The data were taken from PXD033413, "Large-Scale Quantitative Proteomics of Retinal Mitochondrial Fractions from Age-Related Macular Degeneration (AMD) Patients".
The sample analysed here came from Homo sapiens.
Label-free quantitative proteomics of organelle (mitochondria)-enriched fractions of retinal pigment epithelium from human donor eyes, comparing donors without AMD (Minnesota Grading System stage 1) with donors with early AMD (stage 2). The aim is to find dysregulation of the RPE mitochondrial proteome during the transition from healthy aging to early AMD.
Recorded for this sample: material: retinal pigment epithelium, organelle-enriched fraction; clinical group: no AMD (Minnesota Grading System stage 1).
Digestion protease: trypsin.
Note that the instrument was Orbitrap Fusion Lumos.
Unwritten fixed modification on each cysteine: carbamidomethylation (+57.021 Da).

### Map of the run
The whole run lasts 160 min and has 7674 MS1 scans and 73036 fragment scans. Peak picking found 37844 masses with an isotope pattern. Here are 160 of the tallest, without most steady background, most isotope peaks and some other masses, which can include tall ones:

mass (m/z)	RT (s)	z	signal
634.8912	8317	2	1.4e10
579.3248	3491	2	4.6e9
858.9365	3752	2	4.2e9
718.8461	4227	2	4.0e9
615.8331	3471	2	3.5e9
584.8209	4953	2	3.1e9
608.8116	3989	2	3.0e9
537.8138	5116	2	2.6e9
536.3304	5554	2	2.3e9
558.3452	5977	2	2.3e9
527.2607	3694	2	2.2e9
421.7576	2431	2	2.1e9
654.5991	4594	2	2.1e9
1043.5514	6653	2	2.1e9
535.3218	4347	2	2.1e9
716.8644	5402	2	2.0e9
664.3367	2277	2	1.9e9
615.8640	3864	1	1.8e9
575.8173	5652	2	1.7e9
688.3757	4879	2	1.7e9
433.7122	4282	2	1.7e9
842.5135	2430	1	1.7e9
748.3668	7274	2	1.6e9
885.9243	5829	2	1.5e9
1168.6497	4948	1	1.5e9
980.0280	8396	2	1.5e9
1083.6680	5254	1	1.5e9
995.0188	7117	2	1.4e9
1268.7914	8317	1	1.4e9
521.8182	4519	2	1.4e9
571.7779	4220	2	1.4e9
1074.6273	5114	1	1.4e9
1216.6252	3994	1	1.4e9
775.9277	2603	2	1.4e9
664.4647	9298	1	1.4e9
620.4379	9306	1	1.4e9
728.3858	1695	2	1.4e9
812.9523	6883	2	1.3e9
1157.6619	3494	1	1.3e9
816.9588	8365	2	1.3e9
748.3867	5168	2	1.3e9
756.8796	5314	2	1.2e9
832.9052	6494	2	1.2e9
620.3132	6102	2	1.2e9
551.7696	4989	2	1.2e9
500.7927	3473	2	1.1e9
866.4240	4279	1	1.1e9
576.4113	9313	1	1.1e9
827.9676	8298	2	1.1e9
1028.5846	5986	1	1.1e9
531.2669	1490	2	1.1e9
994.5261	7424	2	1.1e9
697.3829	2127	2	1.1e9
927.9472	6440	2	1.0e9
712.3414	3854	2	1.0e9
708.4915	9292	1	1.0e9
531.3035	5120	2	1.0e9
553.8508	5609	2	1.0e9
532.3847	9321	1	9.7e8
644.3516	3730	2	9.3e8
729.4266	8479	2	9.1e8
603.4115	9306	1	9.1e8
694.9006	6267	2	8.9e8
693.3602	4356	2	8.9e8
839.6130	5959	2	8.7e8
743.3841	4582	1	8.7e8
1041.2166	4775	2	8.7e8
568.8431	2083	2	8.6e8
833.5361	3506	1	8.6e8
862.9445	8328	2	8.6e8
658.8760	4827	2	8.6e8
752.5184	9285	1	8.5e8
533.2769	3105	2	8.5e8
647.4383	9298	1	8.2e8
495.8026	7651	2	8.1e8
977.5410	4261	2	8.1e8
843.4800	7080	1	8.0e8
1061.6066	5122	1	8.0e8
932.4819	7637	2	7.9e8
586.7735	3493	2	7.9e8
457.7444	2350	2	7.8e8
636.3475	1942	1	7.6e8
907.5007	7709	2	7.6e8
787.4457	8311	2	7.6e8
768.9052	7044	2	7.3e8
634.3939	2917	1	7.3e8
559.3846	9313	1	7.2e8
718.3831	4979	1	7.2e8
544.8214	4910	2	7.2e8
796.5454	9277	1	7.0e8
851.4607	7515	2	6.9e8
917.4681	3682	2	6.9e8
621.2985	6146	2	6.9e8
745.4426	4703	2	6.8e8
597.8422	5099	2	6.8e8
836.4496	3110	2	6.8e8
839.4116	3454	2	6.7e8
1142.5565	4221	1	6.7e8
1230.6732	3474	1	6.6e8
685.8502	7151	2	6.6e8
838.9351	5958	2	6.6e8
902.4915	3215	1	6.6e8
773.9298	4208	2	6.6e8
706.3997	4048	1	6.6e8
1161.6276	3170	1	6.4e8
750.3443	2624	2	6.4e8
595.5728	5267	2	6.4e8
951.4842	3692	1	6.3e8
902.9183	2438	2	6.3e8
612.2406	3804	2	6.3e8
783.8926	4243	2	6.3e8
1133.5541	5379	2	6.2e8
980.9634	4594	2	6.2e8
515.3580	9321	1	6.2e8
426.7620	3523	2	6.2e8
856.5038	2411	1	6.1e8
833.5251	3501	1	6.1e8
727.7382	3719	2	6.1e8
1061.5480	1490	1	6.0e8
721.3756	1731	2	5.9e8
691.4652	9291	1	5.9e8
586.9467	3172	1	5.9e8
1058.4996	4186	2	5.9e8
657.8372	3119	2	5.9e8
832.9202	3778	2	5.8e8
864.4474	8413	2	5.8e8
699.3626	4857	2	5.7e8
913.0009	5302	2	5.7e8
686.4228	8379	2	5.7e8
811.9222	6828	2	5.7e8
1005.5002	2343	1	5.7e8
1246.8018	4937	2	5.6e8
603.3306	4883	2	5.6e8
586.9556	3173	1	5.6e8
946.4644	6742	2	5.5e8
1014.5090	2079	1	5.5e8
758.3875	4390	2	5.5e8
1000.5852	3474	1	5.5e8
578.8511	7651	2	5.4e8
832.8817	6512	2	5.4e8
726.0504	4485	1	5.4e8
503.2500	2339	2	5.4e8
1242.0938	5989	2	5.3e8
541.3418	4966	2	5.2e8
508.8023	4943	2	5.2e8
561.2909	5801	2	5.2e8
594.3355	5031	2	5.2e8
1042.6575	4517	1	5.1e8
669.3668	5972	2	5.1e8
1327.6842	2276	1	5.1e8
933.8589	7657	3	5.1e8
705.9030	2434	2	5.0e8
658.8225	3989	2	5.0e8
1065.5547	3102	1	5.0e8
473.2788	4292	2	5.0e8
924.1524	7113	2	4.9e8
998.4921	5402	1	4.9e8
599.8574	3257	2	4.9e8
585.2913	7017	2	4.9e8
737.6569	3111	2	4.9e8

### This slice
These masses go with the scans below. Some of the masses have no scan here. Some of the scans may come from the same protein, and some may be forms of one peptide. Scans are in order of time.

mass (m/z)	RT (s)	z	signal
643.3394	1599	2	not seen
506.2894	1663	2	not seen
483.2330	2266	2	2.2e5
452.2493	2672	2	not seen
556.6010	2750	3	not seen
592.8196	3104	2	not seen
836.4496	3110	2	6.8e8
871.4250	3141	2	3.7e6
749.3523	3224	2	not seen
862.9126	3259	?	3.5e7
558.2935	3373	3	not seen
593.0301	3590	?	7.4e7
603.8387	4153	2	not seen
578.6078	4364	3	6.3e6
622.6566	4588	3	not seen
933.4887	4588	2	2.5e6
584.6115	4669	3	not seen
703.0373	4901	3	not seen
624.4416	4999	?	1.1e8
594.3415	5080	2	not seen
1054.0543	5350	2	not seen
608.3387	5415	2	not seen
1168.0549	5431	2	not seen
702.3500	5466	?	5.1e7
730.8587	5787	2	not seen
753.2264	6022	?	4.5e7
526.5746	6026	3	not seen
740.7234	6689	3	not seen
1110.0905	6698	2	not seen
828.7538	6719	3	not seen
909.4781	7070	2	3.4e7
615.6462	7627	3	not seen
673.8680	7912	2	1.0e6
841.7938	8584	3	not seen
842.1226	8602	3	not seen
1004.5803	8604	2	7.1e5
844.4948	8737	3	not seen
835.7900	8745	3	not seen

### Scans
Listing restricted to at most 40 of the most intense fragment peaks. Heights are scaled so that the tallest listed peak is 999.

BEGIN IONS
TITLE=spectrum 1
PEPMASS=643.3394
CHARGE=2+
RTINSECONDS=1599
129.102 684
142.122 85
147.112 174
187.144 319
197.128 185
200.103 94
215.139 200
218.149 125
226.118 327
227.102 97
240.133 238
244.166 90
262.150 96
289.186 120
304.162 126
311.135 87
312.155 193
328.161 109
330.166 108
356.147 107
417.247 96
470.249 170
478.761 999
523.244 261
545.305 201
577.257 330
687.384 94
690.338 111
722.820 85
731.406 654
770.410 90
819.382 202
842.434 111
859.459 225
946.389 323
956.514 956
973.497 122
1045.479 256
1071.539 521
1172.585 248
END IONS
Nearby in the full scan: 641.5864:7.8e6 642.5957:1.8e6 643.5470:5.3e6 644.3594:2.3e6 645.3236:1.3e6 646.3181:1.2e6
Identified fragments:
- y_1-H2O, 129.102
- y_1, 147.112
- a_2, 187.144
- b_2-H2O, 197.128
- internal QA, 200.103
- b_2, 215.139
- y_2, 218.149
- internal PQ, 226.118
- y_3, 289.186
- b_3-H2O, 312.155
- internal QQA, 328.161
- b_3, 330.166
- y_4, 417.247
- y_9-NH3 2+, 470.249
- y_9 2+, 478.761
- y_5, 545.305
- y_7, 731.406
- y_8-NH3, 842.434
- y_8, 859.459
- y_9, 956.514
- y_10, 1071.539
- y_11, 1172.585
Sequence: ITDPQSVQQAAK, 99%
Protein: Retinol dehydrogenase 5 (RDH5, Q92781)

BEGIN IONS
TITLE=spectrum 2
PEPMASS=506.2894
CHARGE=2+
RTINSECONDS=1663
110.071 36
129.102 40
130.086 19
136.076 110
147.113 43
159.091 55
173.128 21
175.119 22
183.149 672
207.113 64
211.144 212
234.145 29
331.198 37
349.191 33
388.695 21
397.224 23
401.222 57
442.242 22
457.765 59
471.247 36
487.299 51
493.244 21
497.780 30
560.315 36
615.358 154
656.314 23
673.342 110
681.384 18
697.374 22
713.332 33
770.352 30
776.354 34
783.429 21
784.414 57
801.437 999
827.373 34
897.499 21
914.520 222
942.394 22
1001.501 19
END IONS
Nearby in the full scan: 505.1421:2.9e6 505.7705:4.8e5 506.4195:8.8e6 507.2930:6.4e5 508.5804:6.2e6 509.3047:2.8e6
Identified fragments:
- y_1-H2O, 129.102
- y_1-NH3, 130.086
- y_1, 147.113
- immonium W, 159.091
- a_2, 183.149
- b_2, 211.144
- y_2, 234.145
- y_3, 331.198
- b_3, 397.224
- y_6 2+, 401.222
- y_7 2+, 457.765
- internal WQR, 471.247
- y_4, 487.299
- parent-NH3 2+, 497.780
- y_5, 615.358
- b_5, 681.384
- y_6-H2O, 783.429
- y_6-NH3, 784.414
- y_6, 801.437
- y_7-NH3, 897.499
- y_7, 914.520
Sequence: PIWQRPSK, 99%
Protein: Endoplasmin (HSP90B1, P14625)

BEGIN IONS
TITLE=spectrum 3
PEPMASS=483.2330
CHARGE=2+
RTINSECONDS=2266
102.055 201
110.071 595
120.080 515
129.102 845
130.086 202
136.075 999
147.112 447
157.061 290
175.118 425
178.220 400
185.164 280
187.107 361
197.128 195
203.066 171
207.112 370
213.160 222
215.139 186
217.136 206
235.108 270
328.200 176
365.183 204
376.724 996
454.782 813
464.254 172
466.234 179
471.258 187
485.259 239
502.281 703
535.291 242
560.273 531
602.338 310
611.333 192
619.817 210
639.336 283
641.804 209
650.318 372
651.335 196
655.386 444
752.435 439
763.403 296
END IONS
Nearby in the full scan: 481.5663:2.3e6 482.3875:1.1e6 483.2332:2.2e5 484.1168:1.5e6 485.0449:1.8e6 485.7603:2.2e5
Identified fragments:
- y_1-H2O, 129.102
- y_1-NH3, 130.086
- y_1, 147.112
- b_2, 203.066
- y_3, 365.183
- y_4, 464.254
- y_5, 535.291
- y_6, 650.318
- y_7, 763.403
Sequence: SDLDAVSMK, 90%
Protein: Microtubule-actin cross-linking factor 1, isoforms 1/2/3/4/5 (MACF1, Q9UPN3)

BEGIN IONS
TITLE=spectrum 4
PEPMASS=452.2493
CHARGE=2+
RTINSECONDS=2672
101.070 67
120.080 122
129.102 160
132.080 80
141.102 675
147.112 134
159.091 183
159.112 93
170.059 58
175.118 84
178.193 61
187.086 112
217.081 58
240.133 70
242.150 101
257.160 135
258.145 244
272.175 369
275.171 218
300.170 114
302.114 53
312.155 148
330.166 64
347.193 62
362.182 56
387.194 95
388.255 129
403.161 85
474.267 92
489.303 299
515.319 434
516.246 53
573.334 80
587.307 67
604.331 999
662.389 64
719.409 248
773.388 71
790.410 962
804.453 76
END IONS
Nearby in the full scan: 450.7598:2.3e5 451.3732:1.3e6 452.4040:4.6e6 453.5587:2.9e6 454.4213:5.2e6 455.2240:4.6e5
Identified fragments:
- immonium Q, 101.070
- y_1-H2O, 129.102
- y_1, 147.112
- immonium W, 159.091
- internal DT, 217.081
- internal LQ, 242.150
- y_2-H2O, 257.160
- y_2-NH3, 258.145
- a_2, 272.175
- y_2, 275.171
- b_2, 300.170
- internal WD, 302.114
- internal DTL-H2O, 312.155
- internal DTL, 330.166
- y_6-NH3 2+, 387.194
- y_3, 388.255
- internal WDT, 403.161
- y_4, 489.303
- b_4, 516.246
- y_5-NH3, 587.307
- y_5, 604.331
- y_6-NH3, 773.388
- y_6, 790.410
Sequence: IWDTLQK, 99%
Protein: Leucine-rich PPR motif-containing protein, mitochondrial (LRPPRC, P42704)

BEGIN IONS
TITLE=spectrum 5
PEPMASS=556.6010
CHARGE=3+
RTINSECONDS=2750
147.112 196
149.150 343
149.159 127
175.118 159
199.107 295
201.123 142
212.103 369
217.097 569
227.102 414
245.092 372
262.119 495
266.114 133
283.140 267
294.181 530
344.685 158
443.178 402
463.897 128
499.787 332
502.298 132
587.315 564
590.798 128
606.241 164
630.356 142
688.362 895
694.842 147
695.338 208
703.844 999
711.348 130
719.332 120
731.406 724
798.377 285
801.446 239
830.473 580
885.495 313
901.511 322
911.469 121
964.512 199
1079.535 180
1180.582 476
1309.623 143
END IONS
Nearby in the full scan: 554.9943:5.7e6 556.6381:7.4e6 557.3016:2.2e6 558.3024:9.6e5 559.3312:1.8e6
Identified fragments:
- y_1, 147.112
- internal PE-CO, 199.107
- internal NP, 212.103
- internal PE, 227.102
- b_2-NH3, 245.092
- b_2, 262.119
- internal D(-h2o)GK, 283.140
- y_7 2+, 344.685
- internal PETD, 443.178
- y_6, 587.315
- y_11 2+, 590.798
- internal PETDY, 606.241
- y_7, 688.362
- y_13-H2O 2+, 694.842
- y_13-H2O 2+ M+1, 695.338
- y_13 2+, 703.844
- y_8, 801.446
- y_9, 964.512
- y_10, 1079.535
- y_11, 1180.582
- y_12, 1309.623
Sequence: FNPETDYLTGTD(-h2o)GKK, 60%; alternatively FNPETDYLTGT(-h2o)DGKK, 30%
Too few site-determining ions to place the modification firmly.
Protein: Aconitate hydratase, mitochondrial (ACO2, Q99798)

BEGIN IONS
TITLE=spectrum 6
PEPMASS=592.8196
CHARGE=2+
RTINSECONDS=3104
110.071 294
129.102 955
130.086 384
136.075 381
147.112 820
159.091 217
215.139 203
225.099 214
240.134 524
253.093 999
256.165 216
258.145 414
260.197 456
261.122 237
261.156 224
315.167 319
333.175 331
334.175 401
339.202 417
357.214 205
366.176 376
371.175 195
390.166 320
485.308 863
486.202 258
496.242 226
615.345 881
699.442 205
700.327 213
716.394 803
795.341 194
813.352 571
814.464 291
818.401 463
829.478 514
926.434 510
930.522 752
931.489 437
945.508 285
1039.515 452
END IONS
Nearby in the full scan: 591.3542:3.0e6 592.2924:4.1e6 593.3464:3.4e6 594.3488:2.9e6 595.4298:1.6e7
Identified fragments:
- y_1-H2O, 129.102
- y_1-NH3, 130.086
- y_1, 147.112
- b_2, 240.134
- y_2-NH3, 258.145
- internal PIQ, 339.202
- b_3, 371.175
- y_4, 485.308
- b_4, 486.202
- y_6, 699.442
- b_6, 700.327
- y_7, 814.464
- y_8, 945.508
Sequence: (pyro)-QKMDTLPIQK, 99%
Protein: Metalloendopeptidase OMA1, mitochondrial (OMA1, Q96E52)

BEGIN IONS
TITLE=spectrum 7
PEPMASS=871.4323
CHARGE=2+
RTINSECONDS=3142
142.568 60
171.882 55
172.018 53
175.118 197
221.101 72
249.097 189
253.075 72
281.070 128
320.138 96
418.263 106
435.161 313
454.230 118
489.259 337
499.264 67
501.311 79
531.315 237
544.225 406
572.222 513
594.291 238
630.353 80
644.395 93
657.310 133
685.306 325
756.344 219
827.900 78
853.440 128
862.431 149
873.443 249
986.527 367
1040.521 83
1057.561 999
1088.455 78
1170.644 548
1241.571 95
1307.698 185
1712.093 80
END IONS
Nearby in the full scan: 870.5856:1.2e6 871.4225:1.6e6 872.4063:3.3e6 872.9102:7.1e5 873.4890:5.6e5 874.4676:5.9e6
Identified fragments:
- y_1, 175.118
- a_2, 221.101
- b_2, 249.097
- b_3, 320.138
- b_4, 435.161
- y_4, 501.311
- a_5, 544.225
- b_5, 572.222
- y_5, 630.353
- a_6, 657.310
- b_6, 685.306
- b_7, 756.344
- parent-H2O 2+, 862.431
- y_7, 873.443
- y_8, 986.527
- y_9-NH3, 1040.521
- y_9, 1057.561
- y_10, 1170.644
- b_11, 1241.571
- y_11, 1307.698
Sequence: (pyro)-QHADHLALNEEIVNR, 99%
Protein: a variant or close relative of Microtubule-actin cross-linking factor 1, isoforms 1/2/3/4/5 (MACF1, Q9UPN3)

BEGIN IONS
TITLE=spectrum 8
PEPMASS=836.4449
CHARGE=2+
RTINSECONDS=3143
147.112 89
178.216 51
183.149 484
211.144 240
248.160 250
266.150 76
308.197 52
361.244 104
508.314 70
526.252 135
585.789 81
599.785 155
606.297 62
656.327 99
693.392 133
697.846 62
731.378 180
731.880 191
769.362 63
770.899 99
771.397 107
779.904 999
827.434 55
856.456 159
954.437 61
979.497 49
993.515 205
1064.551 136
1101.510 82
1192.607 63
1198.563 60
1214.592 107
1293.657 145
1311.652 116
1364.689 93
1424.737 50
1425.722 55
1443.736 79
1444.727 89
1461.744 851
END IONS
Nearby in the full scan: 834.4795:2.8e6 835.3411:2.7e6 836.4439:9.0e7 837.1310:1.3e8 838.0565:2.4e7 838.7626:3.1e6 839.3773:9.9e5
Identified fragments:
- y_1, 147.112
- a_2, 183.149
- b_2, 211.144
- y_2, 248.160
- internal PPA, 266.150
- b_3, 308.197
- y_3, 361.244
- y_4, 508.314
- internal PATQAH, 606.297
- b_13 2+, 656.327
- y_7, 693.392
- y_14 2+, 731.378
- y_14 2+ M+1, 731.880
- y_15-H2O 2+, 770.899
- y_15-NH3 2+, 771.397
- y_15 2+, 779.904
- parent-H2O 2+, 827.434
- y_8, 856.456
- b_9, 979.497
- y_9, 993.515
- y_10, 1064.551
- y_11, 1192.607
- y_12, 1293.657
- b_13, 1311.652
- y_13, 1364.689
- b_14, 1424.737
- y_14-H2O, 1443.736
- y_14-NH3, 1444.727
- y_14, 1461.744
Sequence: LPPATQAHYGGAFLTK, 99%
Protein: Retinol dehydrogenase 5 (RDH5, Q92781)

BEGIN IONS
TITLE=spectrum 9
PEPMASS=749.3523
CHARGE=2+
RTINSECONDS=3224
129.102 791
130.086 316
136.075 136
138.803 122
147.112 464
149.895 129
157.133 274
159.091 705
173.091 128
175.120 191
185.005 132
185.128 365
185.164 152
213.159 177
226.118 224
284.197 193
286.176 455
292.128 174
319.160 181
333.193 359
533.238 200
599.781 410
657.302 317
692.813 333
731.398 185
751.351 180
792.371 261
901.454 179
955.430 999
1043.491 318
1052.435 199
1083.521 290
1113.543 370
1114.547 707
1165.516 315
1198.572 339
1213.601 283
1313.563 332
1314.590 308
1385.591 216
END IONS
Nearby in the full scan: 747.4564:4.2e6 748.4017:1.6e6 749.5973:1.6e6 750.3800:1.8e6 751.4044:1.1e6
Identified fragments:
- y_1-H2O, 129.102
- y_1-NH3, 130.086
- immonium Y, 136.075
- y_1, 147.112
- a_2, 157.133
- immonium W, 159.091
- b_2, 185.128
- y_2, 333.193
- y_9 2+, 599.781
- y_10 2+, 657.302
- y_11 2+, 692.813
- y_6, 792.371
- y_7, 955.430
- y_8, 1083.521
- b_10, 1165.516
- y_9, 1198.572
- y_10, 1313.563
Sequence: IADDKYND(-h2o)TFWK, 60%; alternatively IADDKYNDT(-h2o)FWK, 25%; alternatively another sequence or form, 15%
Too few site-determining ions to place the modification firmly.
Protein: Endoplasmin (HSP90B1, P14625)

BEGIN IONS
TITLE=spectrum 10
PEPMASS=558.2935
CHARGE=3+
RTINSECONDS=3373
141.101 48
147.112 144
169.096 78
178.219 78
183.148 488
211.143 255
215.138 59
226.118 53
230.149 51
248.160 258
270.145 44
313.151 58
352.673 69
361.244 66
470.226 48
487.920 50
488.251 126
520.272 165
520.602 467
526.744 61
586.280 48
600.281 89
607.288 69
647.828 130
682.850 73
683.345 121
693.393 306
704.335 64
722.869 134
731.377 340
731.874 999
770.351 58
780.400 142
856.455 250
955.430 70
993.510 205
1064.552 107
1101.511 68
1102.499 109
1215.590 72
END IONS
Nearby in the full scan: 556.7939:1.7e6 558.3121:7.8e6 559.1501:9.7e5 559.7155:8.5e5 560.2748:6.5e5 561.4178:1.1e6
Against scan 8, the neutral mass is about 0.98 Da heavier. The peaks in common include that scan's b_2, y_1, y_2, y_3, y_7, y_8, y_9 and y_10. Shifted by that mass, divided by the ion's charge: scan 8's y_14 2+ to 731.874, y_15 2+ to 780.400.
Identified fragments:
- internal PA-CO, 141.101
- y_1, 147.112
- internal PA, 169.096
- a_2, 183.148
- b_2, 211.143
- internal LT, 215.138
- y_2-H2O, 230.149
- y_2, 248.160
- internal PAT, 270.145
- y_3, 361.244
- internal PATQ(deam)A, 470.226
- y_9-H2O 2+, 488.251
- y_15 3+, 520.602
- y_12 2+, 647.828
- y_13 2+, 683.345
- y_7, 693.393
- y_14-H2O 2+, 722.869
- y_14 2+, 731.874
- y_15 2+, 780.400
- y_8, 856.455
- y_9, 993.510
- y_10, 1064.552
Sequence: LPPATQ(deam)AHYGGAFLTK, 95%
Protein: Retinol dehydrogenase 5 (RDH5, Q92781)

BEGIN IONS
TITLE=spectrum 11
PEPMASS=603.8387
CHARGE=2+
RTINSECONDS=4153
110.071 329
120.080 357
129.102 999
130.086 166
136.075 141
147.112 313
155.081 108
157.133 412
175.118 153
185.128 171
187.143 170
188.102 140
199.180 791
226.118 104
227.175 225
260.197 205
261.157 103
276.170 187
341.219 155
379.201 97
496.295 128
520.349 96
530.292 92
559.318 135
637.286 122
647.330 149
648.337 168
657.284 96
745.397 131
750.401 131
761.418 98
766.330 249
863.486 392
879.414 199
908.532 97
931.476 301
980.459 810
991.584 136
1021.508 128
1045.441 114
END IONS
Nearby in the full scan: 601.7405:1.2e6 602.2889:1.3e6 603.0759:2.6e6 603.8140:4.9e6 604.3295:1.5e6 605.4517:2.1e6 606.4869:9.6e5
Identified fragments:
- immonium F, 120.080
- y_1-H2O, 129.102
- y_1-NH3, 130.086
- y_1, 147.112
- a_2, 188.102
- y_2, 260.197
- y_8 2+, 496.295
- y_4, 520.349
- y_6, 750.401
- y_7, 863.486
- y_8, 991.584
Sequence: NTKLDDLFLK, 99%
Protein: Leucine-rich PPR motif-containing protein, mitochondrial (LRPPRC, P42704)

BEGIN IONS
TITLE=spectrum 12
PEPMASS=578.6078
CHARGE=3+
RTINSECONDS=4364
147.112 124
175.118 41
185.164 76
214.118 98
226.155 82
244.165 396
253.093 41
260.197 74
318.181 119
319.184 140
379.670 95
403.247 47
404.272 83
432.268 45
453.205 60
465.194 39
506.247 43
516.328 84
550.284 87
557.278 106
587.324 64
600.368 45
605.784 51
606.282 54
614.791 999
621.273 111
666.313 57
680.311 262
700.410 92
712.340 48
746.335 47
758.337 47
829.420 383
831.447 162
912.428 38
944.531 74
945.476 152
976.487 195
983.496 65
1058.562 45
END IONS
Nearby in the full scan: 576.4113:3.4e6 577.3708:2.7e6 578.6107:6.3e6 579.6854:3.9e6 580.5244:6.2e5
Identified fragments:
- y_1, 147.112
- y_2-H2O, 226.155
- y_2, 244.165
- internal HD, 253.093
- y_6 2+, 379.670
- b_3, 403.247
- y_7 2+, 453.205
- y_4, 506.247
- b_4, 516.328
- b_9 2+, 557.278
- b_10-H2O 2+, 605.784
- b_10-NH3 2+, 606.282
- b_10 2+, 614.791
- y_5, 621.273
- b_11 2+, 680.311
- y_6, 758.337
- b_7, 829.420
- b_8, 976.487
Sequence: RVFITD(-h2o)DFHDMMPK, 35%; alternatively RVFITDD(-h2o)FHDMMPK, 35%; alternatively RVFIT(-h2o)DDFHDMMPK, 15%
Too few site-determining ions to place the modification firmly.
Protein: Endoplasmin (HSP90B1, P14625)

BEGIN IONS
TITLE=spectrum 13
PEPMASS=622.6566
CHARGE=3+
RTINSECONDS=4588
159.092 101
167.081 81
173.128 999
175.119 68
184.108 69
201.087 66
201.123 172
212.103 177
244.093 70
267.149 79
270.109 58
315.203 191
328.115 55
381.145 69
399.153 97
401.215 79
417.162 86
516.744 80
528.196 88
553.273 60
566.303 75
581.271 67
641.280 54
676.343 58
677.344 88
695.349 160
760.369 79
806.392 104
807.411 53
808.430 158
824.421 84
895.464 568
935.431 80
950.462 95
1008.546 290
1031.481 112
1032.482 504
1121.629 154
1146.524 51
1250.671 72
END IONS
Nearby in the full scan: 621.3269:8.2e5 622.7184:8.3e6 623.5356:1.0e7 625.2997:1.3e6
Identified fragments:
- a_2, 173.128
- internal AE, 201.087
- b_2, 201.123
- internal QD, 244.093
- y_3, 315.203
- internal DTAE, 417.162
- y_5, 566.303
- y_6, 695.349
- y_7, 808.430
- y_15-H2O 2+, 824.421
- y_8, 895.464
- y_9, 1008.546
- y_10, 1121.629
- y_11, 1250.671
Sequence: SLQDTAELLSLENHPAK, 99%
Protein: Microtubule-actin cross-linking factor 1, isoforms 1/2/3/4/5 (MACF1, Q9UPN3)

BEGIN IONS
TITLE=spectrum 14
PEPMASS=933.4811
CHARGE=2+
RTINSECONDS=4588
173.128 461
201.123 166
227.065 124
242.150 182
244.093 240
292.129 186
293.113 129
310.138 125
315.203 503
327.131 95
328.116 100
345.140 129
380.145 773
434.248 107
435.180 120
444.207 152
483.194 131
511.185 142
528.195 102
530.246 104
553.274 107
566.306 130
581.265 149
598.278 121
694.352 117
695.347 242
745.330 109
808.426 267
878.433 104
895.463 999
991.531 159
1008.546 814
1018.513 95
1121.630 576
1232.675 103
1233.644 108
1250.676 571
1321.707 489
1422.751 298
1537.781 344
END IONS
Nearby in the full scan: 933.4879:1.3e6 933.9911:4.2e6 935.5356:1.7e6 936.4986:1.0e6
Same neutral mass as scan 13, in a different charge state and at about the same time. Shared peaks include scan 13's y_3, y_5, y_6, y_7, y_8, y_9, y_10 and y_11.
Identified fragments:
- a_2, 173.128
- b_2, 201.123
- internal LQ, 242.150
- internal QD, 244.093
- y_3, 315.203
- internal QDT-H2O, 327.131
- internal QDT, 345.140
- y_4-H2O, 434.248
- b_4, 444.207
- y_5, 566.306
- b_6-H2O, 598.278
- y_6, 695.347
- b_7, 745.330
- y_7, 808.426
- y_8-NH3, 878.433
- y_8, 895.463
- y_9-NH3, 991.531
- y_9, 1008.546
- y_10, 1121.630
- y_11-H2O, 1232.675
- y_11-NH3, 1233.644
- y_11, 1250.676
- y_12, 1321.707
- y_13, 1422.751
- y_14, 1537.781
Sequence: SLQDTAELLSLENHPAK, 99%
Protein: Microtubule-actin cross-linking factor 1, isoforms 1/2/3/4/5 (MACF1, Q9UPN3)

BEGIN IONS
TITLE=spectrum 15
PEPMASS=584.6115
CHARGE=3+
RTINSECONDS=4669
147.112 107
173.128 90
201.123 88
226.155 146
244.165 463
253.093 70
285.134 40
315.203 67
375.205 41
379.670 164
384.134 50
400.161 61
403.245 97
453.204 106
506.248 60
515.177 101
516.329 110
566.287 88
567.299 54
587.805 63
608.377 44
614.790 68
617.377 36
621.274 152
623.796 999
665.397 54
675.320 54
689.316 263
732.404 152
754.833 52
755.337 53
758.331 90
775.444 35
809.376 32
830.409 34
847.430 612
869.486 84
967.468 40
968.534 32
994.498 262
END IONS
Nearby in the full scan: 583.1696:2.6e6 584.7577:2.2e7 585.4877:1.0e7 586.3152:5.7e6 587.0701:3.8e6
Identified fragments:
- y_1, 147.112
- y_2-H2O, 226.155
- y_2, 244.165
- internal HD, 253.093
- internal FH, 285.134
- y_3, 375.205
- y_6 2+, 379.670
- internal HDM, 384.134
- internal DFH, 400.161
- b_3, 403.245
- y_7 2+, 453.204
- y_4, 506.248
- internal HDMM, 515.177
- b_4, 516.329
- b_9 2+, 566.287
- b_10-H2O 2+, 614.790
- b_5, 617.377
- y_5, 621.274
- b_10 2+, 623.796
- b_11 2+, 689.316
- b_6, 732.404
- b_12 2+, 754.833
- b_12 2+ M+1, 755.337
- y_6, 758.331
- b_7-NH3, 830.409
- b_7, 847.430
- b_8, 994.498
Sequence: RVFITDDFHDMMPK, 99%
Protein: Endoplasmin (HSP90B1, P14625)

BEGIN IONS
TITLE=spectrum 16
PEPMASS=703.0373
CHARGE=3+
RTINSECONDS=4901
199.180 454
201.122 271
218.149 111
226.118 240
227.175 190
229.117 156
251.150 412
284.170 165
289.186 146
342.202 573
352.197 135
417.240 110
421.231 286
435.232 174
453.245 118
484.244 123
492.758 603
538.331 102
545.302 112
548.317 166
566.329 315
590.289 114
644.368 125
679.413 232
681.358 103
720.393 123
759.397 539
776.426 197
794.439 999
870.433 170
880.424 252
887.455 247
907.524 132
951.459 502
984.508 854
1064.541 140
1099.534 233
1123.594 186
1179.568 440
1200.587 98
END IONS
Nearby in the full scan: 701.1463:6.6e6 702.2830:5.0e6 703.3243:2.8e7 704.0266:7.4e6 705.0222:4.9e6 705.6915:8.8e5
Against scan 1, this peptide measures about 821.43 Da heavier. Shared peaks include scan 1's y_2, y_3, y_4 and y_5.
Identified fragments:
- internal LL-CO, 199.180
- y_2-NH3, 201.122
- y_2, 218.149
- internal PQ, 226.118
- internal LL, 227.175
- internal LD, 229.117
- b_2, 251.150
- y_3, 289.186
- internal LLD, 342.202
- b_3, 352.197
- y_4, 417.240
- b_4-H2O, 435.232
- b_4, 453.245
- y_9-NH3 2+, 484.244
- y_9 2+, 492.758
- a_5, 538.331
- y_5, 545.302
- b_5-H2O, 548.317
- b_5, 566.329
- y_6, 644.368
- b_6, 679.413
- y_7, 759.397
- b_7-H2O, 776.426
- b_7, 794.439
- y_8-NH3, 870.433
- y_8, 887.455
- b_8, 907.524
- y_9, 984.508
- y_10, 1099.534
- b_10, 1123.594
- y_11, 1200.587
Sequence: LHTTLLDITDPQS(fo)VQQAAK, 90%
Protein: Retinol dehydrogenase 5 (RDH5, Q92781)

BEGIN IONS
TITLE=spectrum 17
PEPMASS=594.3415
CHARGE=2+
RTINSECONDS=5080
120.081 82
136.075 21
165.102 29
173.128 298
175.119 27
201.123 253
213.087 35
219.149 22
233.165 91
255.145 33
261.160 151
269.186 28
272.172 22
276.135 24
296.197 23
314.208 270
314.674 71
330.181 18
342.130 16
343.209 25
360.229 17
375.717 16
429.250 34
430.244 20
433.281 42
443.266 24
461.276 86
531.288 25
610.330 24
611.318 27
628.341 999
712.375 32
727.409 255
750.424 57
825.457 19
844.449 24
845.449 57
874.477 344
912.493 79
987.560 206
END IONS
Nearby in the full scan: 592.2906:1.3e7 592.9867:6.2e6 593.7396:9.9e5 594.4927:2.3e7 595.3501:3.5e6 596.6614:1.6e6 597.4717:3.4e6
Identified fragments:
- immonium F, 120.081
- a_2, 173.128
- y_1, 175.119
- b_2, 201.123
- internal LF-CO, 233.165
- y_2-NH3, 255.145
- internal LF, 261.160
- y_2, 272.172
- b_3-H2O, 296.197
- b_3, 314.208
- y_6 2+, 314.674
- y_3, 343.209
- internal LFV, 360.229
- y_4, 430.244
- a_4, 433.281
- b_4-H2O, 443.266
- b_4, 461.276
- y_5, 531.288
- y_6-H2O, 610.330
- y_6-NH3, 611.318
- y_6, 628.341
- y_7, 727.409
- y_8, 874.477
- y_9, 987.560
Sequence: SILFVPTSAPR, 99%
Protein: Endoplasmin (HSP90B1, P14625)

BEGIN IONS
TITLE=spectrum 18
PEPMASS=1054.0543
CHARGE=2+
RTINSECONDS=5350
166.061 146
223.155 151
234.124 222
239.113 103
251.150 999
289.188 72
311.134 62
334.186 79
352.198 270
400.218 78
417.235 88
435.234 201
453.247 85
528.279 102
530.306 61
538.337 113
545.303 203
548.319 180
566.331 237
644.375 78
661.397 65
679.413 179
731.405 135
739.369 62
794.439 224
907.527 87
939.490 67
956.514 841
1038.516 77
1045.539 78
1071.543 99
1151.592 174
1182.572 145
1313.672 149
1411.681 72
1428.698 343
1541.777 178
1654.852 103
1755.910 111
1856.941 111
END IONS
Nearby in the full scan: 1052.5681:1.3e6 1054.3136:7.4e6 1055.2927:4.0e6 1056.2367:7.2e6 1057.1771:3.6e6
Same neutral mass as scan 16, at another charge, but 7 min later. A modification may sit on another residue here, which would move the fragments between the two sites. Recurring here: that scan's b_4, b_5, b_6, b_7, b_8, y_3, y_5 and y_6.
Identified fragments:
- a_2, 223.155
- internal HT, 239.113
- b_2, 251.150
- y_3, 289.188
- b_3-H2O, 334.186
- b_3, 352.198
- y_4-NH3, 400.218
- b_4-H2O, 435.234
- b_4, 453.247
- y_5-NH3, 528.279
- a_5, 538.337
- y_5, 545.303
- b_5-H2O, 548.319
- b_5, 566.331
- y_6, 644.375
- b_6-H2O, 661.397
- b_6, 679.413
- y_7, 731.405
- b_7, 794.439
- b_8, 907.527
- y_9-NH3, 939.490
- y_9, 956.514
- parent-NH3 2+, 1045.539
- y_10, 1071.543
- b_10, 1151.592
- y_11-H2O, 1182.572
- y_12, 1313.672
- y_13-NH3, 1411.681
- y_13, 1428.698
- y_14, 1541.777
- y_15, 1654.852
- y_16, 1755.910
- y_17, 1856.941
Sequence: LHTTLLDIT(fo)DPQSVQQAAK, 90%
Protein: Retinol dehydrogenase 5 (RDH5, Q92781)

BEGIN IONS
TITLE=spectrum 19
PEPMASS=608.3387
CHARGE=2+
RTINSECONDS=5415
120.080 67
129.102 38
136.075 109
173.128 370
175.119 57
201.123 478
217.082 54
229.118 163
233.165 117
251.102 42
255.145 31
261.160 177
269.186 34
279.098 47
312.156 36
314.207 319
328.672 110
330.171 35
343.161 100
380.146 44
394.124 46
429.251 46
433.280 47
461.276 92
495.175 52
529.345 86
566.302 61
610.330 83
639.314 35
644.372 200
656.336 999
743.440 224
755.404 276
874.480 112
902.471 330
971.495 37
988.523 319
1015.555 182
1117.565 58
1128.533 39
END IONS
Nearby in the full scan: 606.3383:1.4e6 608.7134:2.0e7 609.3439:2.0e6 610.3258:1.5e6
Relative to scan 17, this peptide measures about 27.99 Da heavier. The peaks in common include scan 17's b_2, b_3, b_4 and y_1. Moved by the same mass, divided by the ion's charge: scan 17's y_6 to 656.336, y_6 2+ to 328.672, y_7 to 755.404, y_8 to 902.471, y_9 to 1015.555.
Identified fragments:
- immonium F, 120.080
- a_2, 173.128
- y_1, 175.119
- b_2, 201.123
- internal TS(fo), 217.082
- internal LF-CO, 233.165
- y_2-NH3, 255.145
- internal LF, 261.160
- b_3, 314.207
- y_6 2+, 328.672
- a_4, 433.280
- b_4, 461.276
- y_6-NH3, 639.314
- y_6, 656.336
- y_7, 755.404
- y_8, 902.471
- y_9, 1015.555
Sequence: SILFVPTS(fo)APR, 60%; alternatively SILFVPT(fo)SAPR, 25%; alternatively another sequence or form, 15%
Too few site-determining ions to place the modification firmly.
Protein: Endoplasmin (HSP90B1, P14625)

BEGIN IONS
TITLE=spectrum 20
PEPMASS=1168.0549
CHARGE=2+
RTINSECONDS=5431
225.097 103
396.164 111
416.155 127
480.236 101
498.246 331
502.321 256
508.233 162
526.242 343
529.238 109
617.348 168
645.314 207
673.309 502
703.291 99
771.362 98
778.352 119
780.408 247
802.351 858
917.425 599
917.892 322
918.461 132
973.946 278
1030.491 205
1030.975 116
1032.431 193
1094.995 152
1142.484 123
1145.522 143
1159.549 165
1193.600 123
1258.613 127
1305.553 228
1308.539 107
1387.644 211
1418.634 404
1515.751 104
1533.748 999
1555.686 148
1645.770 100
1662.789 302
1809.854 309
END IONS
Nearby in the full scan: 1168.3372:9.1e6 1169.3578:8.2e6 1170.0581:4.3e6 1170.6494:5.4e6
Identified fragments:
- internal SH, 225.097
- internal HYD, 416.155
- a_5, 498.246
- y_4, 502.321
- b_5-H2O, 508.233
- b_5, 526.242
- internal IHYD, 529.238
- y_5, 617.348
- a_6, 645.314
- b_6, 673.309
- b_13 2+, 778.352
- y_6, 780.408
- b_7, 802.351
- b_16 2+, 973.946
- b_17 2+, 1030.491
- b_18 2+, 1094.995
- b_10, 1142.484
- parent-NH3 2+, 1159.549
- y_9, 1193.600
- b_11, 1305.553
- b_12, 1418.634
- y_12-H2O, 1515.751
- y_12, 1533.748
- b_13, 1555.686
- y_13-NH3, 1645.770
- y_13, 1662.789
- y_14, 1809.854
Sequence: VAMSHFEPNEYIHYDLLEK, 99%
Protein: Aconitate hydratase, mitochondrial (ACO2, Q99798)

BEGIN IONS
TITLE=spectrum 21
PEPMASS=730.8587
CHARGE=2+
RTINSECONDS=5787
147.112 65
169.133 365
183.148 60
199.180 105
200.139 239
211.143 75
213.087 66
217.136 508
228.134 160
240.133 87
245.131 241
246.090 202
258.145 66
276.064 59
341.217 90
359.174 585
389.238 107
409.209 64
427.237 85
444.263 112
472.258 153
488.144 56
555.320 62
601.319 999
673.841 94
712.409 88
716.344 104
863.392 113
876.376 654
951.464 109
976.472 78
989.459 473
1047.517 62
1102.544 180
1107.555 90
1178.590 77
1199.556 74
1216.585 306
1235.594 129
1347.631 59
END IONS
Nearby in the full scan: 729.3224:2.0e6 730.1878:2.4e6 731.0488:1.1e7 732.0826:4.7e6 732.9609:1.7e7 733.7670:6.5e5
Identified fragments:
- y_1, 147.112
- internal NL-CO, 200.139
- internal DP, 213.087
- a_2, 217.136
- internal NL, 228.134
- b_2, 245.131
- internal MN, 246.090
- y_2-H2O, 258.145
- internal CD, 276.064
- internal NLI, 341.217
- b_3, 359.174
- y_3, 389.238
- a_4, 444.263
- b_4, 472.258
- internal CDPD, 488.144
- y_5, 601.319
- y_6, 716.344
- y_7, 876.376
- y_8, 989.459
- y_9, 1102.544
- y_10-NH3, 1199.556
- y_10, 1216.585
- y_11, 1347.631
Sequence: IMNLICDPDLT(fo)K, 90%
Protein: Retinol dehydrogenase 5 (RDH5, Q92781)

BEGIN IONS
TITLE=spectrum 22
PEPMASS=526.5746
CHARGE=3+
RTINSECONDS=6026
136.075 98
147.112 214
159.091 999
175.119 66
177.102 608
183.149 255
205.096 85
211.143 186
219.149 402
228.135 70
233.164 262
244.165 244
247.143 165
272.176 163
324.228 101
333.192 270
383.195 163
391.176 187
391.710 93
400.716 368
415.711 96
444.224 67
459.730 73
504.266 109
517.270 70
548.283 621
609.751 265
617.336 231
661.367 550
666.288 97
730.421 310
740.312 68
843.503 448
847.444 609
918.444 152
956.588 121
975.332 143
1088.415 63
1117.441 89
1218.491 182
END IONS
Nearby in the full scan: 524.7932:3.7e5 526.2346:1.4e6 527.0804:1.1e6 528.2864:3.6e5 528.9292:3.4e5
Identified fragments:
- y_1, 147.112
- a_2, 219.149
- y_2, 244.165
- b_2, 247.143
- y_10 2+, 609.751
- y_11 2+, 666.288
- y_6, 740.312
- y_9, 1117.441
- y_10, 1218.491
Sequence: VFITDDFHD(-h2o)MMPK, 55%; alternatively VFITD(-h2o)DFHDMMPK, 10%; alternatively VFITDD(-h2o)FHDMMPK, 10%; alternatively another sequence or form, 25%
Too few site-determining ions to place the modification firmly.
Protein: Endoplasmin (HSP90B1, P14625), if the peptide is right

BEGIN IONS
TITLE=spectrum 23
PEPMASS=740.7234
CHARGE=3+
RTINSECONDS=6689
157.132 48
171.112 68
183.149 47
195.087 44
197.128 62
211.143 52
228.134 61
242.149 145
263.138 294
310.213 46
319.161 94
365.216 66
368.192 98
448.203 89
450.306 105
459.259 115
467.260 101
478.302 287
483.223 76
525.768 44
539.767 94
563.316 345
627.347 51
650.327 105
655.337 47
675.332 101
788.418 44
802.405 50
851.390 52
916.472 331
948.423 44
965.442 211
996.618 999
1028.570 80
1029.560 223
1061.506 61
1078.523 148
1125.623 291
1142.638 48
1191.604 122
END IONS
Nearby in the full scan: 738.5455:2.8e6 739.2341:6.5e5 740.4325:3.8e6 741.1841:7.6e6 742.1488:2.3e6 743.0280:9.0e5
Identified fragments:
- internal IG, 171.112
- b_2, 195.087
- internal NI, 228.134
- internal IGA, 242.149
- y_3, 319.161
- y_4, 448.203
- b_9 2+, 483.223
- b_10 2+, 539.767
- y_11-NH3 2+, 563.316
- b_6, 650.327
- y_6, 675.332
- y_7, 788.418
- b_8, 851.390
- y_9, 916.472
- b_9-NH3, 948.423
- b_9, 965.442
- y_10, 1029.560
- b_10-NH3, 1061.506
- b_10, 1078.523
- y_11-NH3, 1125.623
- y_11, 1142.638
- b_11, 1191.604
Sequence: GHLDNISNNLLIGAINIEN(deam)GK, 95%
Protein: Aconitate hydratase, mitochondrial (ACO2, Q99798)

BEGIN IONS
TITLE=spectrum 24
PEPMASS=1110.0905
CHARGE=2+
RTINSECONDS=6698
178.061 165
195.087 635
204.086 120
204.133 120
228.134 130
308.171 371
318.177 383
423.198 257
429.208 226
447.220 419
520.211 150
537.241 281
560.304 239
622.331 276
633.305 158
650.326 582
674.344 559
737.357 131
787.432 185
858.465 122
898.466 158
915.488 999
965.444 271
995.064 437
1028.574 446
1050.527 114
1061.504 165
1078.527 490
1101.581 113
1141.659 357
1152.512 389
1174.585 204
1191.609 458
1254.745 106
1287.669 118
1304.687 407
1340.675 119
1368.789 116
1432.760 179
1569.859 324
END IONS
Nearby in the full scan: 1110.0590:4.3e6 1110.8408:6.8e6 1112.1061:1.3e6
Relative to scan 23, this peptide measures about 0.98 Da lighter. Shared peaks include that scan's b_2, b_6, b_9, b_10 and b_11. Moved by the same mass: that scan's y_3 to 318.177, y_4 to 447.220, y_6 to 674.344, y_7 to 787.432, y_9 to 915.488.
Identified fragments:
- b_2, 195.087
- y_2, 204.133
- internal NI, 228.134
- b_3, 308.171
- y_3, 318.177
- b_4, 423.198
- y_4-H2O, 429.208
- y_4, 447.220
- b_5-NH3, 520.211
- b_5, 537.241
- y_5, 560.304
- a_6, 622.331
- b_6-NH3, 633.305
- b_6, 650.326
- y_6, 674.344
- b_7, 737.357
- y_7, 787.432
- y_8, 858.465
- y_9-NH3, 898.466
- y_9, 915.488
- b_9, 965.444
- y_10, 1028.574
- a_10, 1050.527
- b_10-NH3, 1061.504
- b_10, 1078.527
- parent-NH3 2+, 1101.581
- y_11, 1141.659
- b_11-NH3, 1174.585
- b_11, 1191.609
- y_12, 1254.745
- b_12-NH3, 1287.669
- b_12, 1304.687
- y_13, 1368.789
- b_14, 1432.760
- y_15, 1569.859
Sequence: GHLDNISNNLLIGAINIENGK, 99%
Protein: Aconitate hydratase, mitochondrial (ACO2, Q99798)

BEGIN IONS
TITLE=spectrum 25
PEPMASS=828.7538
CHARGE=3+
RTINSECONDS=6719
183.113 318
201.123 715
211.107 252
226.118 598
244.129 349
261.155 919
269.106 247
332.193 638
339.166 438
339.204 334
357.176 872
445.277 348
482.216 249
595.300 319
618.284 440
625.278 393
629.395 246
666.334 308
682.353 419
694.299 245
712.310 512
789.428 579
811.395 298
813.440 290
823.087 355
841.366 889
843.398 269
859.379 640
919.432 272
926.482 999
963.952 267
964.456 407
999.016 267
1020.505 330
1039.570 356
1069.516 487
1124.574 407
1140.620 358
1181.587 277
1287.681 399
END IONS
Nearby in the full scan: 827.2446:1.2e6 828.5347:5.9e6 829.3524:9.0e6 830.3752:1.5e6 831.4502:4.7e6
Identified fragments:
- a_2, 201.123
- b_2-H2O, 211.107
- y_2-NH3, 244.129
- y_2, 261.155
- internal MH, 269.106
- y_3, 332.193
- b_3-H2O, 339.166
- internal PLQ, 339.204
- b_3, 357.176
- y_4, 445.277
- internal LHCA, 482.216
- b_5, 625.278
- y_6, 629.395
- b_6-H2O, 694.299
- b_6, 712.310
- y_7, 789.428
- y_14 2+, 813.440
- parent-NH3 3+, 823.087
- b_7-H2O, 841.366
- b_7, 859.379
- b_15-H2O 2+, 919.432
- y_8, 926.482
- b_16 2+, 963.952
- b_16 2+ M+1, 964.456
- y_17 2+, 999.016
- b_17 2+, 1020.505
- y_9, 1039.570
- b_9, 1069.516
- y_10, 1140.620
- y_11, 1287.681
Sequence: EVQMHSFPLQFTLHCALLANK, 99%
Protein: Leucine-rich PPR motif-containing protein, mitochondrial (LRPPRC, P42704)

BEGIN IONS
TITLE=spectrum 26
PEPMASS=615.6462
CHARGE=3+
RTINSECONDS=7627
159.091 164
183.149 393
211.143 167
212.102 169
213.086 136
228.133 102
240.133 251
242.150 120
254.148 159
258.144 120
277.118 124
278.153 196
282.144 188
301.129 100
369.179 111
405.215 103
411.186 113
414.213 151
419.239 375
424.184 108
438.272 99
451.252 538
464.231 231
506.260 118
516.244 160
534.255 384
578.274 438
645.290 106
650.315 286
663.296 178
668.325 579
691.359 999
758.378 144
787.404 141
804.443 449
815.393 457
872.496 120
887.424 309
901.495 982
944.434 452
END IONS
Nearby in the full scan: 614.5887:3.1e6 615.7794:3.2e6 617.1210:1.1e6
Identified fragments:
- immonium W, 159.091
- internal PL-CO, 183.149
- internal PL, 211.143
- internal LN, 228.133
- internal EK-H2O, 240.133
- a_3, 254.148
- internal EK, 258.144
- internal EF, 277.118
- y_2, 278.153
- b_3, 282.144
- internal NW, 301.129
- internal KEF, 405.215
- b_4, 411.186
- internal LNW, 414.213
- internal PLLN, 438.272
- y_7 2+, 451.252
- y_3, 464.231
- internal EKEF, 534.255
- y_4, 578.274
- b_6-H2O, 650.315
- b_6, 668.325
- y_5, 691.359
- y_6, 804.443
- b_7, 815.393
- y_7, 901.495
- b_8, 944.434
Sequence: (pyro)-EAVEKEFEPLLNWMK, 75%; alternatively another sequence or form, 25%
Protein: Endoplasmin (HSP90B1, P14625), if the peptide is right

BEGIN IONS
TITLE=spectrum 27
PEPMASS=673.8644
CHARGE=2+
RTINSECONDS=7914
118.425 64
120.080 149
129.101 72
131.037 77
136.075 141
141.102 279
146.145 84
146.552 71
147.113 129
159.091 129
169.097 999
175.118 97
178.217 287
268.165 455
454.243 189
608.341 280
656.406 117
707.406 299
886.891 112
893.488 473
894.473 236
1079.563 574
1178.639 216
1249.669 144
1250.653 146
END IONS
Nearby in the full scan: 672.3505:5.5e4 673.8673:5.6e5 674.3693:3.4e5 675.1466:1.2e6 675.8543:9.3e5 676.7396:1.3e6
Identified fragments:
- immonium F, 120.080
- y_1-H2O, 129.101
- a_2, 141.102
- y_1, 147.113
- immonium W, 159.091
- b_2, 169.097
- b_3, 268.165
- b_4, 454.243
- y_5, 608.341
- y_6, 707.406
- y_7, 893.488
- y_8, 1079.563
- y_9, 1178.639
- y_10, 1249.669
Sequence: PAVWWVSQFVK, 99%
Protein: Alpha-(1,6)-fucosyltransferase (FUT8, Q9BYC5)

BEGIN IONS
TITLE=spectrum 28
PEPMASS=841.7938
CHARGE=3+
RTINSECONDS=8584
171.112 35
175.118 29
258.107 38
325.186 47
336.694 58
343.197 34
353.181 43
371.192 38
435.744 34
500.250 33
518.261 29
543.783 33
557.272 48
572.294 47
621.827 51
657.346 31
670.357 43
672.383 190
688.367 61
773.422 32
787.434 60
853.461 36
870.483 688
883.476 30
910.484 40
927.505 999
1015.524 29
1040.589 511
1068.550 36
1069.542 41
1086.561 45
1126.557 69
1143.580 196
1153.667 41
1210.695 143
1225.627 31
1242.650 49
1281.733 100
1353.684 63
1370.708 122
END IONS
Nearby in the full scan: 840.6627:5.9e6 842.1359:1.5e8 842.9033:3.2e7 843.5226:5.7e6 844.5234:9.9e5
Identified fragments:
- internal GL, 171.112
- y_1, 175.118
- b_3, 258.107
- y_5 2+, 336.694
- a_4, 343.197
- b_4-H2O, 353.181
- b_4, 371.192
- y_7 2+, 435.744
- b_5-H2O, 500.250
- b_5, 518.261
- b_6-H2O, 557.272
- b_7-H2O, 670.357
- y_5, 672.383
- b_7, 688.367
- b_8, 787.434
- y_7-NH3, 853.461
- y_7, 870.483
- y_8-NH3, 910.484
- y_8, 927.505
- b_10, 1015.524
- y_9, 1040.589
- b_11-H2O, 1068.550
- b_11, 1086.561
- b_12-NH3, 1126.557
- b_12, 1143.580
- y_10, 1153.667
- y_11, 1210.695
- b_13-NH3, 1225.627
- b_13, 1242.650
- y_12, 1281.733
- b_15-NH3, 1353.684
- b_15, 1370.708
Sequence: EAGLFGLVNNAGVAGIIGPTPWLTR, 99%
Protein: Retinol dehydrogenase 5 (RDH5, Q92781)

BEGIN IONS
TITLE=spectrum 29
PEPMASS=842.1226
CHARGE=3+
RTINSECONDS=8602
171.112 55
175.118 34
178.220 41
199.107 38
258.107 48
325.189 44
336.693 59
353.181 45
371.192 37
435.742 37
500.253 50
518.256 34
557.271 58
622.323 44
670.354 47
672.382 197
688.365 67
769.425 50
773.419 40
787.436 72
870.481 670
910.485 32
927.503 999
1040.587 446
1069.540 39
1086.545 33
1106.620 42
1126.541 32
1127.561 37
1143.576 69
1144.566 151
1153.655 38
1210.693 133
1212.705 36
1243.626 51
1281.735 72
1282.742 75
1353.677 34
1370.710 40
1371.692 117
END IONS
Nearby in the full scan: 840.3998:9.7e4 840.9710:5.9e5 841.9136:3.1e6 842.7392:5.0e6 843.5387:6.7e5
Compared with scan 28, this peptide measures about 0.99 Da heavier. The peaks in common include scan 28's y_5 2+, y_7, y_7 2+, y_8, y_9, y_10, y_11 and y_12. Shifted by that mass: that scan's b_12 to 1144.566, b_13 to 1243.626, b_15 to 1371.692.
Identified fragments:
- internal GL, 171.112
- y_1, 175.118
- internal PT, 199.107
- b_3, 258.107
- y_5 2+, 336.693
- b_4-H2O, 353.181
- b_4, 371.192
- y_7 2+, 435.742
- b_5-H2O, 500.253
- b_5, 518.256
- b_6-H2O, 557.271
- b_7-H2O, 670.354
- y_5, 672.382
- b_7, 688.365
- b_8-H2O, 769.425
- y_6, 773.419
- b_8, 787.436
- y_7, 870.481
- y_8-NH3, 910.485
- y_8, 927.503
- y_9, 1040.587
- b_11-H2O, 1069.540
- b_12-H2O, 1126.541
- b_12, 1144.566
- y_10, 1153.655
- y_11, 1210.693
- b_13, 1243.626
- y_12, 1281.735
- y_12 M+1, 1282.742
- b_15-H2O, 1353.677
- b_15, 1371.692
Sequence: EAGLFGLVNN(deam)AGVAGIIGPTPWLTR, 50%; alternatively EAGLFGLVN(deam)NAGVAGIIGPTPWLTR, 40%
Too few site-determining ions to place the modification firmly.
Protein: Retinol dehydrogenase 5 (RDH5, Q92781)

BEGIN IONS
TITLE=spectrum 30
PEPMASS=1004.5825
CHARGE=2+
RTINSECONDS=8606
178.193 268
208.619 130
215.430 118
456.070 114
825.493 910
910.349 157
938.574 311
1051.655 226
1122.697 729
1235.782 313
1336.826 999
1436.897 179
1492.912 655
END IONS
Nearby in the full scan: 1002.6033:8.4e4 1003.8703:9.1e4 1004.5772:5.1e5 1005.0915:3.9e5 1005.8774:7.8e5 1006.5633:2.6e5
Identified fragments:
- y_7, 825.493
- y_8, 938.574
- y_9, 1051.655
- y_10, 1122.697
- y_11, 1235.782
- y_12, 1336.826
- y_14, 1492.912
Sequence: TM(ox)GPIGVTLALLPLLQQAR, 80%; alternatively TMGP(ox)IGVTLALLPLLQQAR, 10%
Too few site-determining ions to place the modification firmly.
Protein: Retinol dehydrogenase 5 (RDH5, Q92781)

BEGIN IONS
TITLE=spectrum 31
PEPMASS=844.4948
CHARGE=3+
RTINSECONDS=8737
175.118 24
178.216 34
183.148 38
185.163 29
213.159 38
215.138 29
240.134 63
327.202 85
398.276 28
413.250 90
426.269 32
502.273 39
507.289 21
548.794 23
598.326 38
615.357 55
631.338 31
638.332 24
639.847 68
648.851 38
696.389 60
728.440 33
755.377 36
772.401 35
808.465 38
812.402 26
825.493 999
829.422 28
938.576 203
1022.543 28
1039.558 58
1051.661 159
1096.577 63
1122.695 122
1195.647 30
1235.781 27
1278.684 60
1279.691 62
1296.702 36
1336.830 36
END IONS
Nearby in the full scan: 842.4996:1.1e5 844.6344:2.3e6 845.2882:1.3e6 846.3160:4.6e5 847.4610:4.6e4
Identified fragments:
- y_1, 175.118
- a_2, 185.163
- b_2, 213.159
- internal TL, 215.138
- b_3, 327.202
- a_4, 398.276
- y_7 2+, 413.250
- b_4, 426.269
- y_4, 502.273
- y_5-NH3, 598.326
- y_5, 615.357
- y_6, 728.440
- b_7-NH3, 755.377
- b_7, 772.401
- y_7-NH3, 808.465
- b_8-NH3, 812.402
- y_7, 825.493
- b_8, 829.422
- y_8, 938.576
- b_10, 1039.558
- y_9, 1051.661
- b_11, 1096.577
- y_10, 1122.695
- b_12, 1195.647
- y_11, 1235.781
- b_13-H2O, 1278.684
- b_13-H2O M+1, 1279.691
- b_13, 1296.702
- y_12, 1336.830
Sequence: VLNVNTMGPIGVTLALLPLLQQAR, 99%
Protein: Retinol dehydrogenase 5 (RDH5, Q92781)

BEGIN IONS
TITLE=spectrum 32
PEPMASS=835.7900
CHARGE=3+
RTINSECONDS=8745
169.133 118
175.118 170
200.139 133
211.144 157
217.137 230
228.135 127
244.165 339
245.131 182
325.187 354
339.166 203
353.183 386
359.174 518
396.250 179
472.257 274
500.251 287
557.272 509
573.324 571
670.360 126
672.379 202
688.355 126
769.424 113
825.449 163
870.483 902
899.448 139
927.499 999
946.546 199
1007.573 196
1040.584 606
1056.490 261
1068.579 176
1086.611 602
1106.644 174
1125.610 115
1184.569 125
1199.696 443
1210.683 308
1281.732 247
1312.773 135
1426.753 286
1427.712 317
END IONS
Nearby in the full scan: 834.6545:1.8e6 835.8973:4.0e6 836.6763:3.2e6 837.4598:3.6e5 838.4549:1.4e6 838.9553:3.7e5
Identified fragments:
- y_1, 175.118
- internal AGV, 228.135
- a_4, 325.187
- b_4, 353.183
- a_5, 472.257
- b_5, 500.251
- b_6, 557.272
- b_7, 670.360
- y_5, 672.379
- b_8, 769.424
- y_7, 870.483
- y_8, 927.499
- y_9, 1040.584
- y_21-NH3 2+, 1068.579
- y_11, 1210.683
- y_12, 1281.732
Sequence: (pyro)-EAGLFGLVNNAGVAGIIGPTPWLTR, 45%; alternatively another sequence or form, 55%
Protein: Retinol dehydrogenase 5 (RDH5, Q92781), if the peptide is right

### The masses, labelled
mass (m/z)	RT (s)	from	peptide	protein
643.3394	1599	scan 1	ITDPQSVQQAAK	RDH5
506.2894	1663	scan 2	PIWQRPSK	HSP90B1
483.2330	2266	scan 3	SDLDAVSMK	MACF1
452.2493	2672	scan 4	IWDTLQK	LRPPRC
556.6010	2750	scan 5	FNPETDYLTGTD(-h2o)GKK (site uncertain)	ACO2
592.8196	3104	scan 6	(pyro)-QKMDTLPIQK	OMA1
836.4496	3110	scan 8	LPPATQAHYGGAFLTK	RDH5
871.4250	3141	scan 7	(pyro)-QHADHLALNEEIVNR	a variant or close relative of MACF1
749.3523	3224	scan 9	IADDKYND(-h2o)TFWK (site uncertain)	HSP90B1
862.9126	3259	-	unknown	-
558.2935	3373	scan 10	LPPATQ(deam)AHYGGAFLTK	RDH5
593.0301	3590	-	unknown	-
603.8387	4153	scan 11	NTKLDDLFLK	LRPPRC
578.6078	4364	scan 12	RVFITD(-h2o)DFHDMMPK (site uncertain)	HSP90B1
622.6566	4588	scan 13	SLQDTAELLSLENHPAK	MACF1
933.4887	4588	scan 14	SLQDTAELLSLENHPAK	MACF1
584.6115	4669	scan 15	RVFITDDFHDMMPK	HSP90B1
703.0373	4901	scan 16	LHTTLLDITDPQS(fo)VQQAAK	RDH5
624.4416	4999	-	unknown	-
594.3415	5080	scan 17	SILFVPTSAPR	HSP90B1
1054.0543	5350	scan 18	LHTTLLDIT(fo)DPQSVQQAAK	RDH5
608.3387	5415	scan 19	SILFVPTS(fo)APR (site uncertain)	HSP90B1
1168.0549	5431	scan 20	VAMSHFEPNEYIHYDLLEK	ACO2
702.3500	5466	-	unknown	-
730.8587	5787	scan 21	IMNLICDPDLT(fo)K	RDH5
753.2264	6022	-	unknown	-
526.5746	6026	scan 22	VFITDDFHD(-h2o)MMPK (uncertain)	HSP90B1, if the peptide is right
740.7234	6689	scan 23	GHLDNISNNLLIGAINIEN(deam)GK	ACO2
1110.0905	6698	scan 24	GHLDNISNNLLIGAINIENGK	ACO2
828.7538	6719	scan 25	EVQMHSFPLQFTLHCALLANK	LRPPRC
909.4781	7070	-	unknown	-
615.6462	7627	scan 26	(pyro)-EAVEKEFEPLLNWMK (uncertain)	HSP90B1, if the peptide is right
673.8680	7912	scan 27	PAVWWVSQFVK	FUT8
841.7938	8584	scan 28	EAGLFGLVNNAGVAGIIGPTPWLTR	RDH5
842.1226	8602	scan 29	EAGLFGLVNN(deam)AGVAGIIGPTPWLTR (site uncertain)	RDH5
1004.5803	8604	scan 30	TM(ox)GPIGVTLALLPLLQQAR (site uncertain)	RDH5
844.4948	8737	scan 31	VLNVNTMGPIGVTLALLPLLQQAR	RDH5
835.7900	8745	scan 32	(pyro)-EAGLFGLVNNAGVAGIIGPTPWLTR (only a guess)	RDH5, if the peptide is right

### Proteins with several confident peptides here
- Scans 1, 8, 10, 16, 18, 21, 28, 29, 30 and 31: 7 peptides of Retinol dehydrogenase 5 (RDH5, Q92781). These scans cover residues 76-94, 102-126, 132-155, 229-244 and 252-263 of its 318 residues. Scan 32 may belong here too.
- Scans 2, 9, 12, 15, 17 and 19: 4 peptides of Endoplasmin (HSP90B1, P14625). These scans cover residues 341-348, 385-395, 415-428 and 475-486 of its 803 residues. Scans 22 and 26 may belong here too.
- Scans 3, 7, 13 and 14: 3 peptides of Microtubule-actin cross-linking factor 1, isoforms 1/2/3/4/5 (MACF1, Q9UPN3) or of its close relatives.
- Scans 4, 11 and 25: 3 peptides of Leucine-rich PPR motif-containing protein, mitochondrial (LRPPRC, P42704). These scans cover residues 149-155, 399-419 and 1348-1357 of its 1394 residues.
- Scans 5, 20, 23 and 24: 3 peptides of Aconitate hydratase, mitochondrial (ACO2, Q99798). These scans cover residues 32-50, 507-521 and 608-628 of its 780 residues.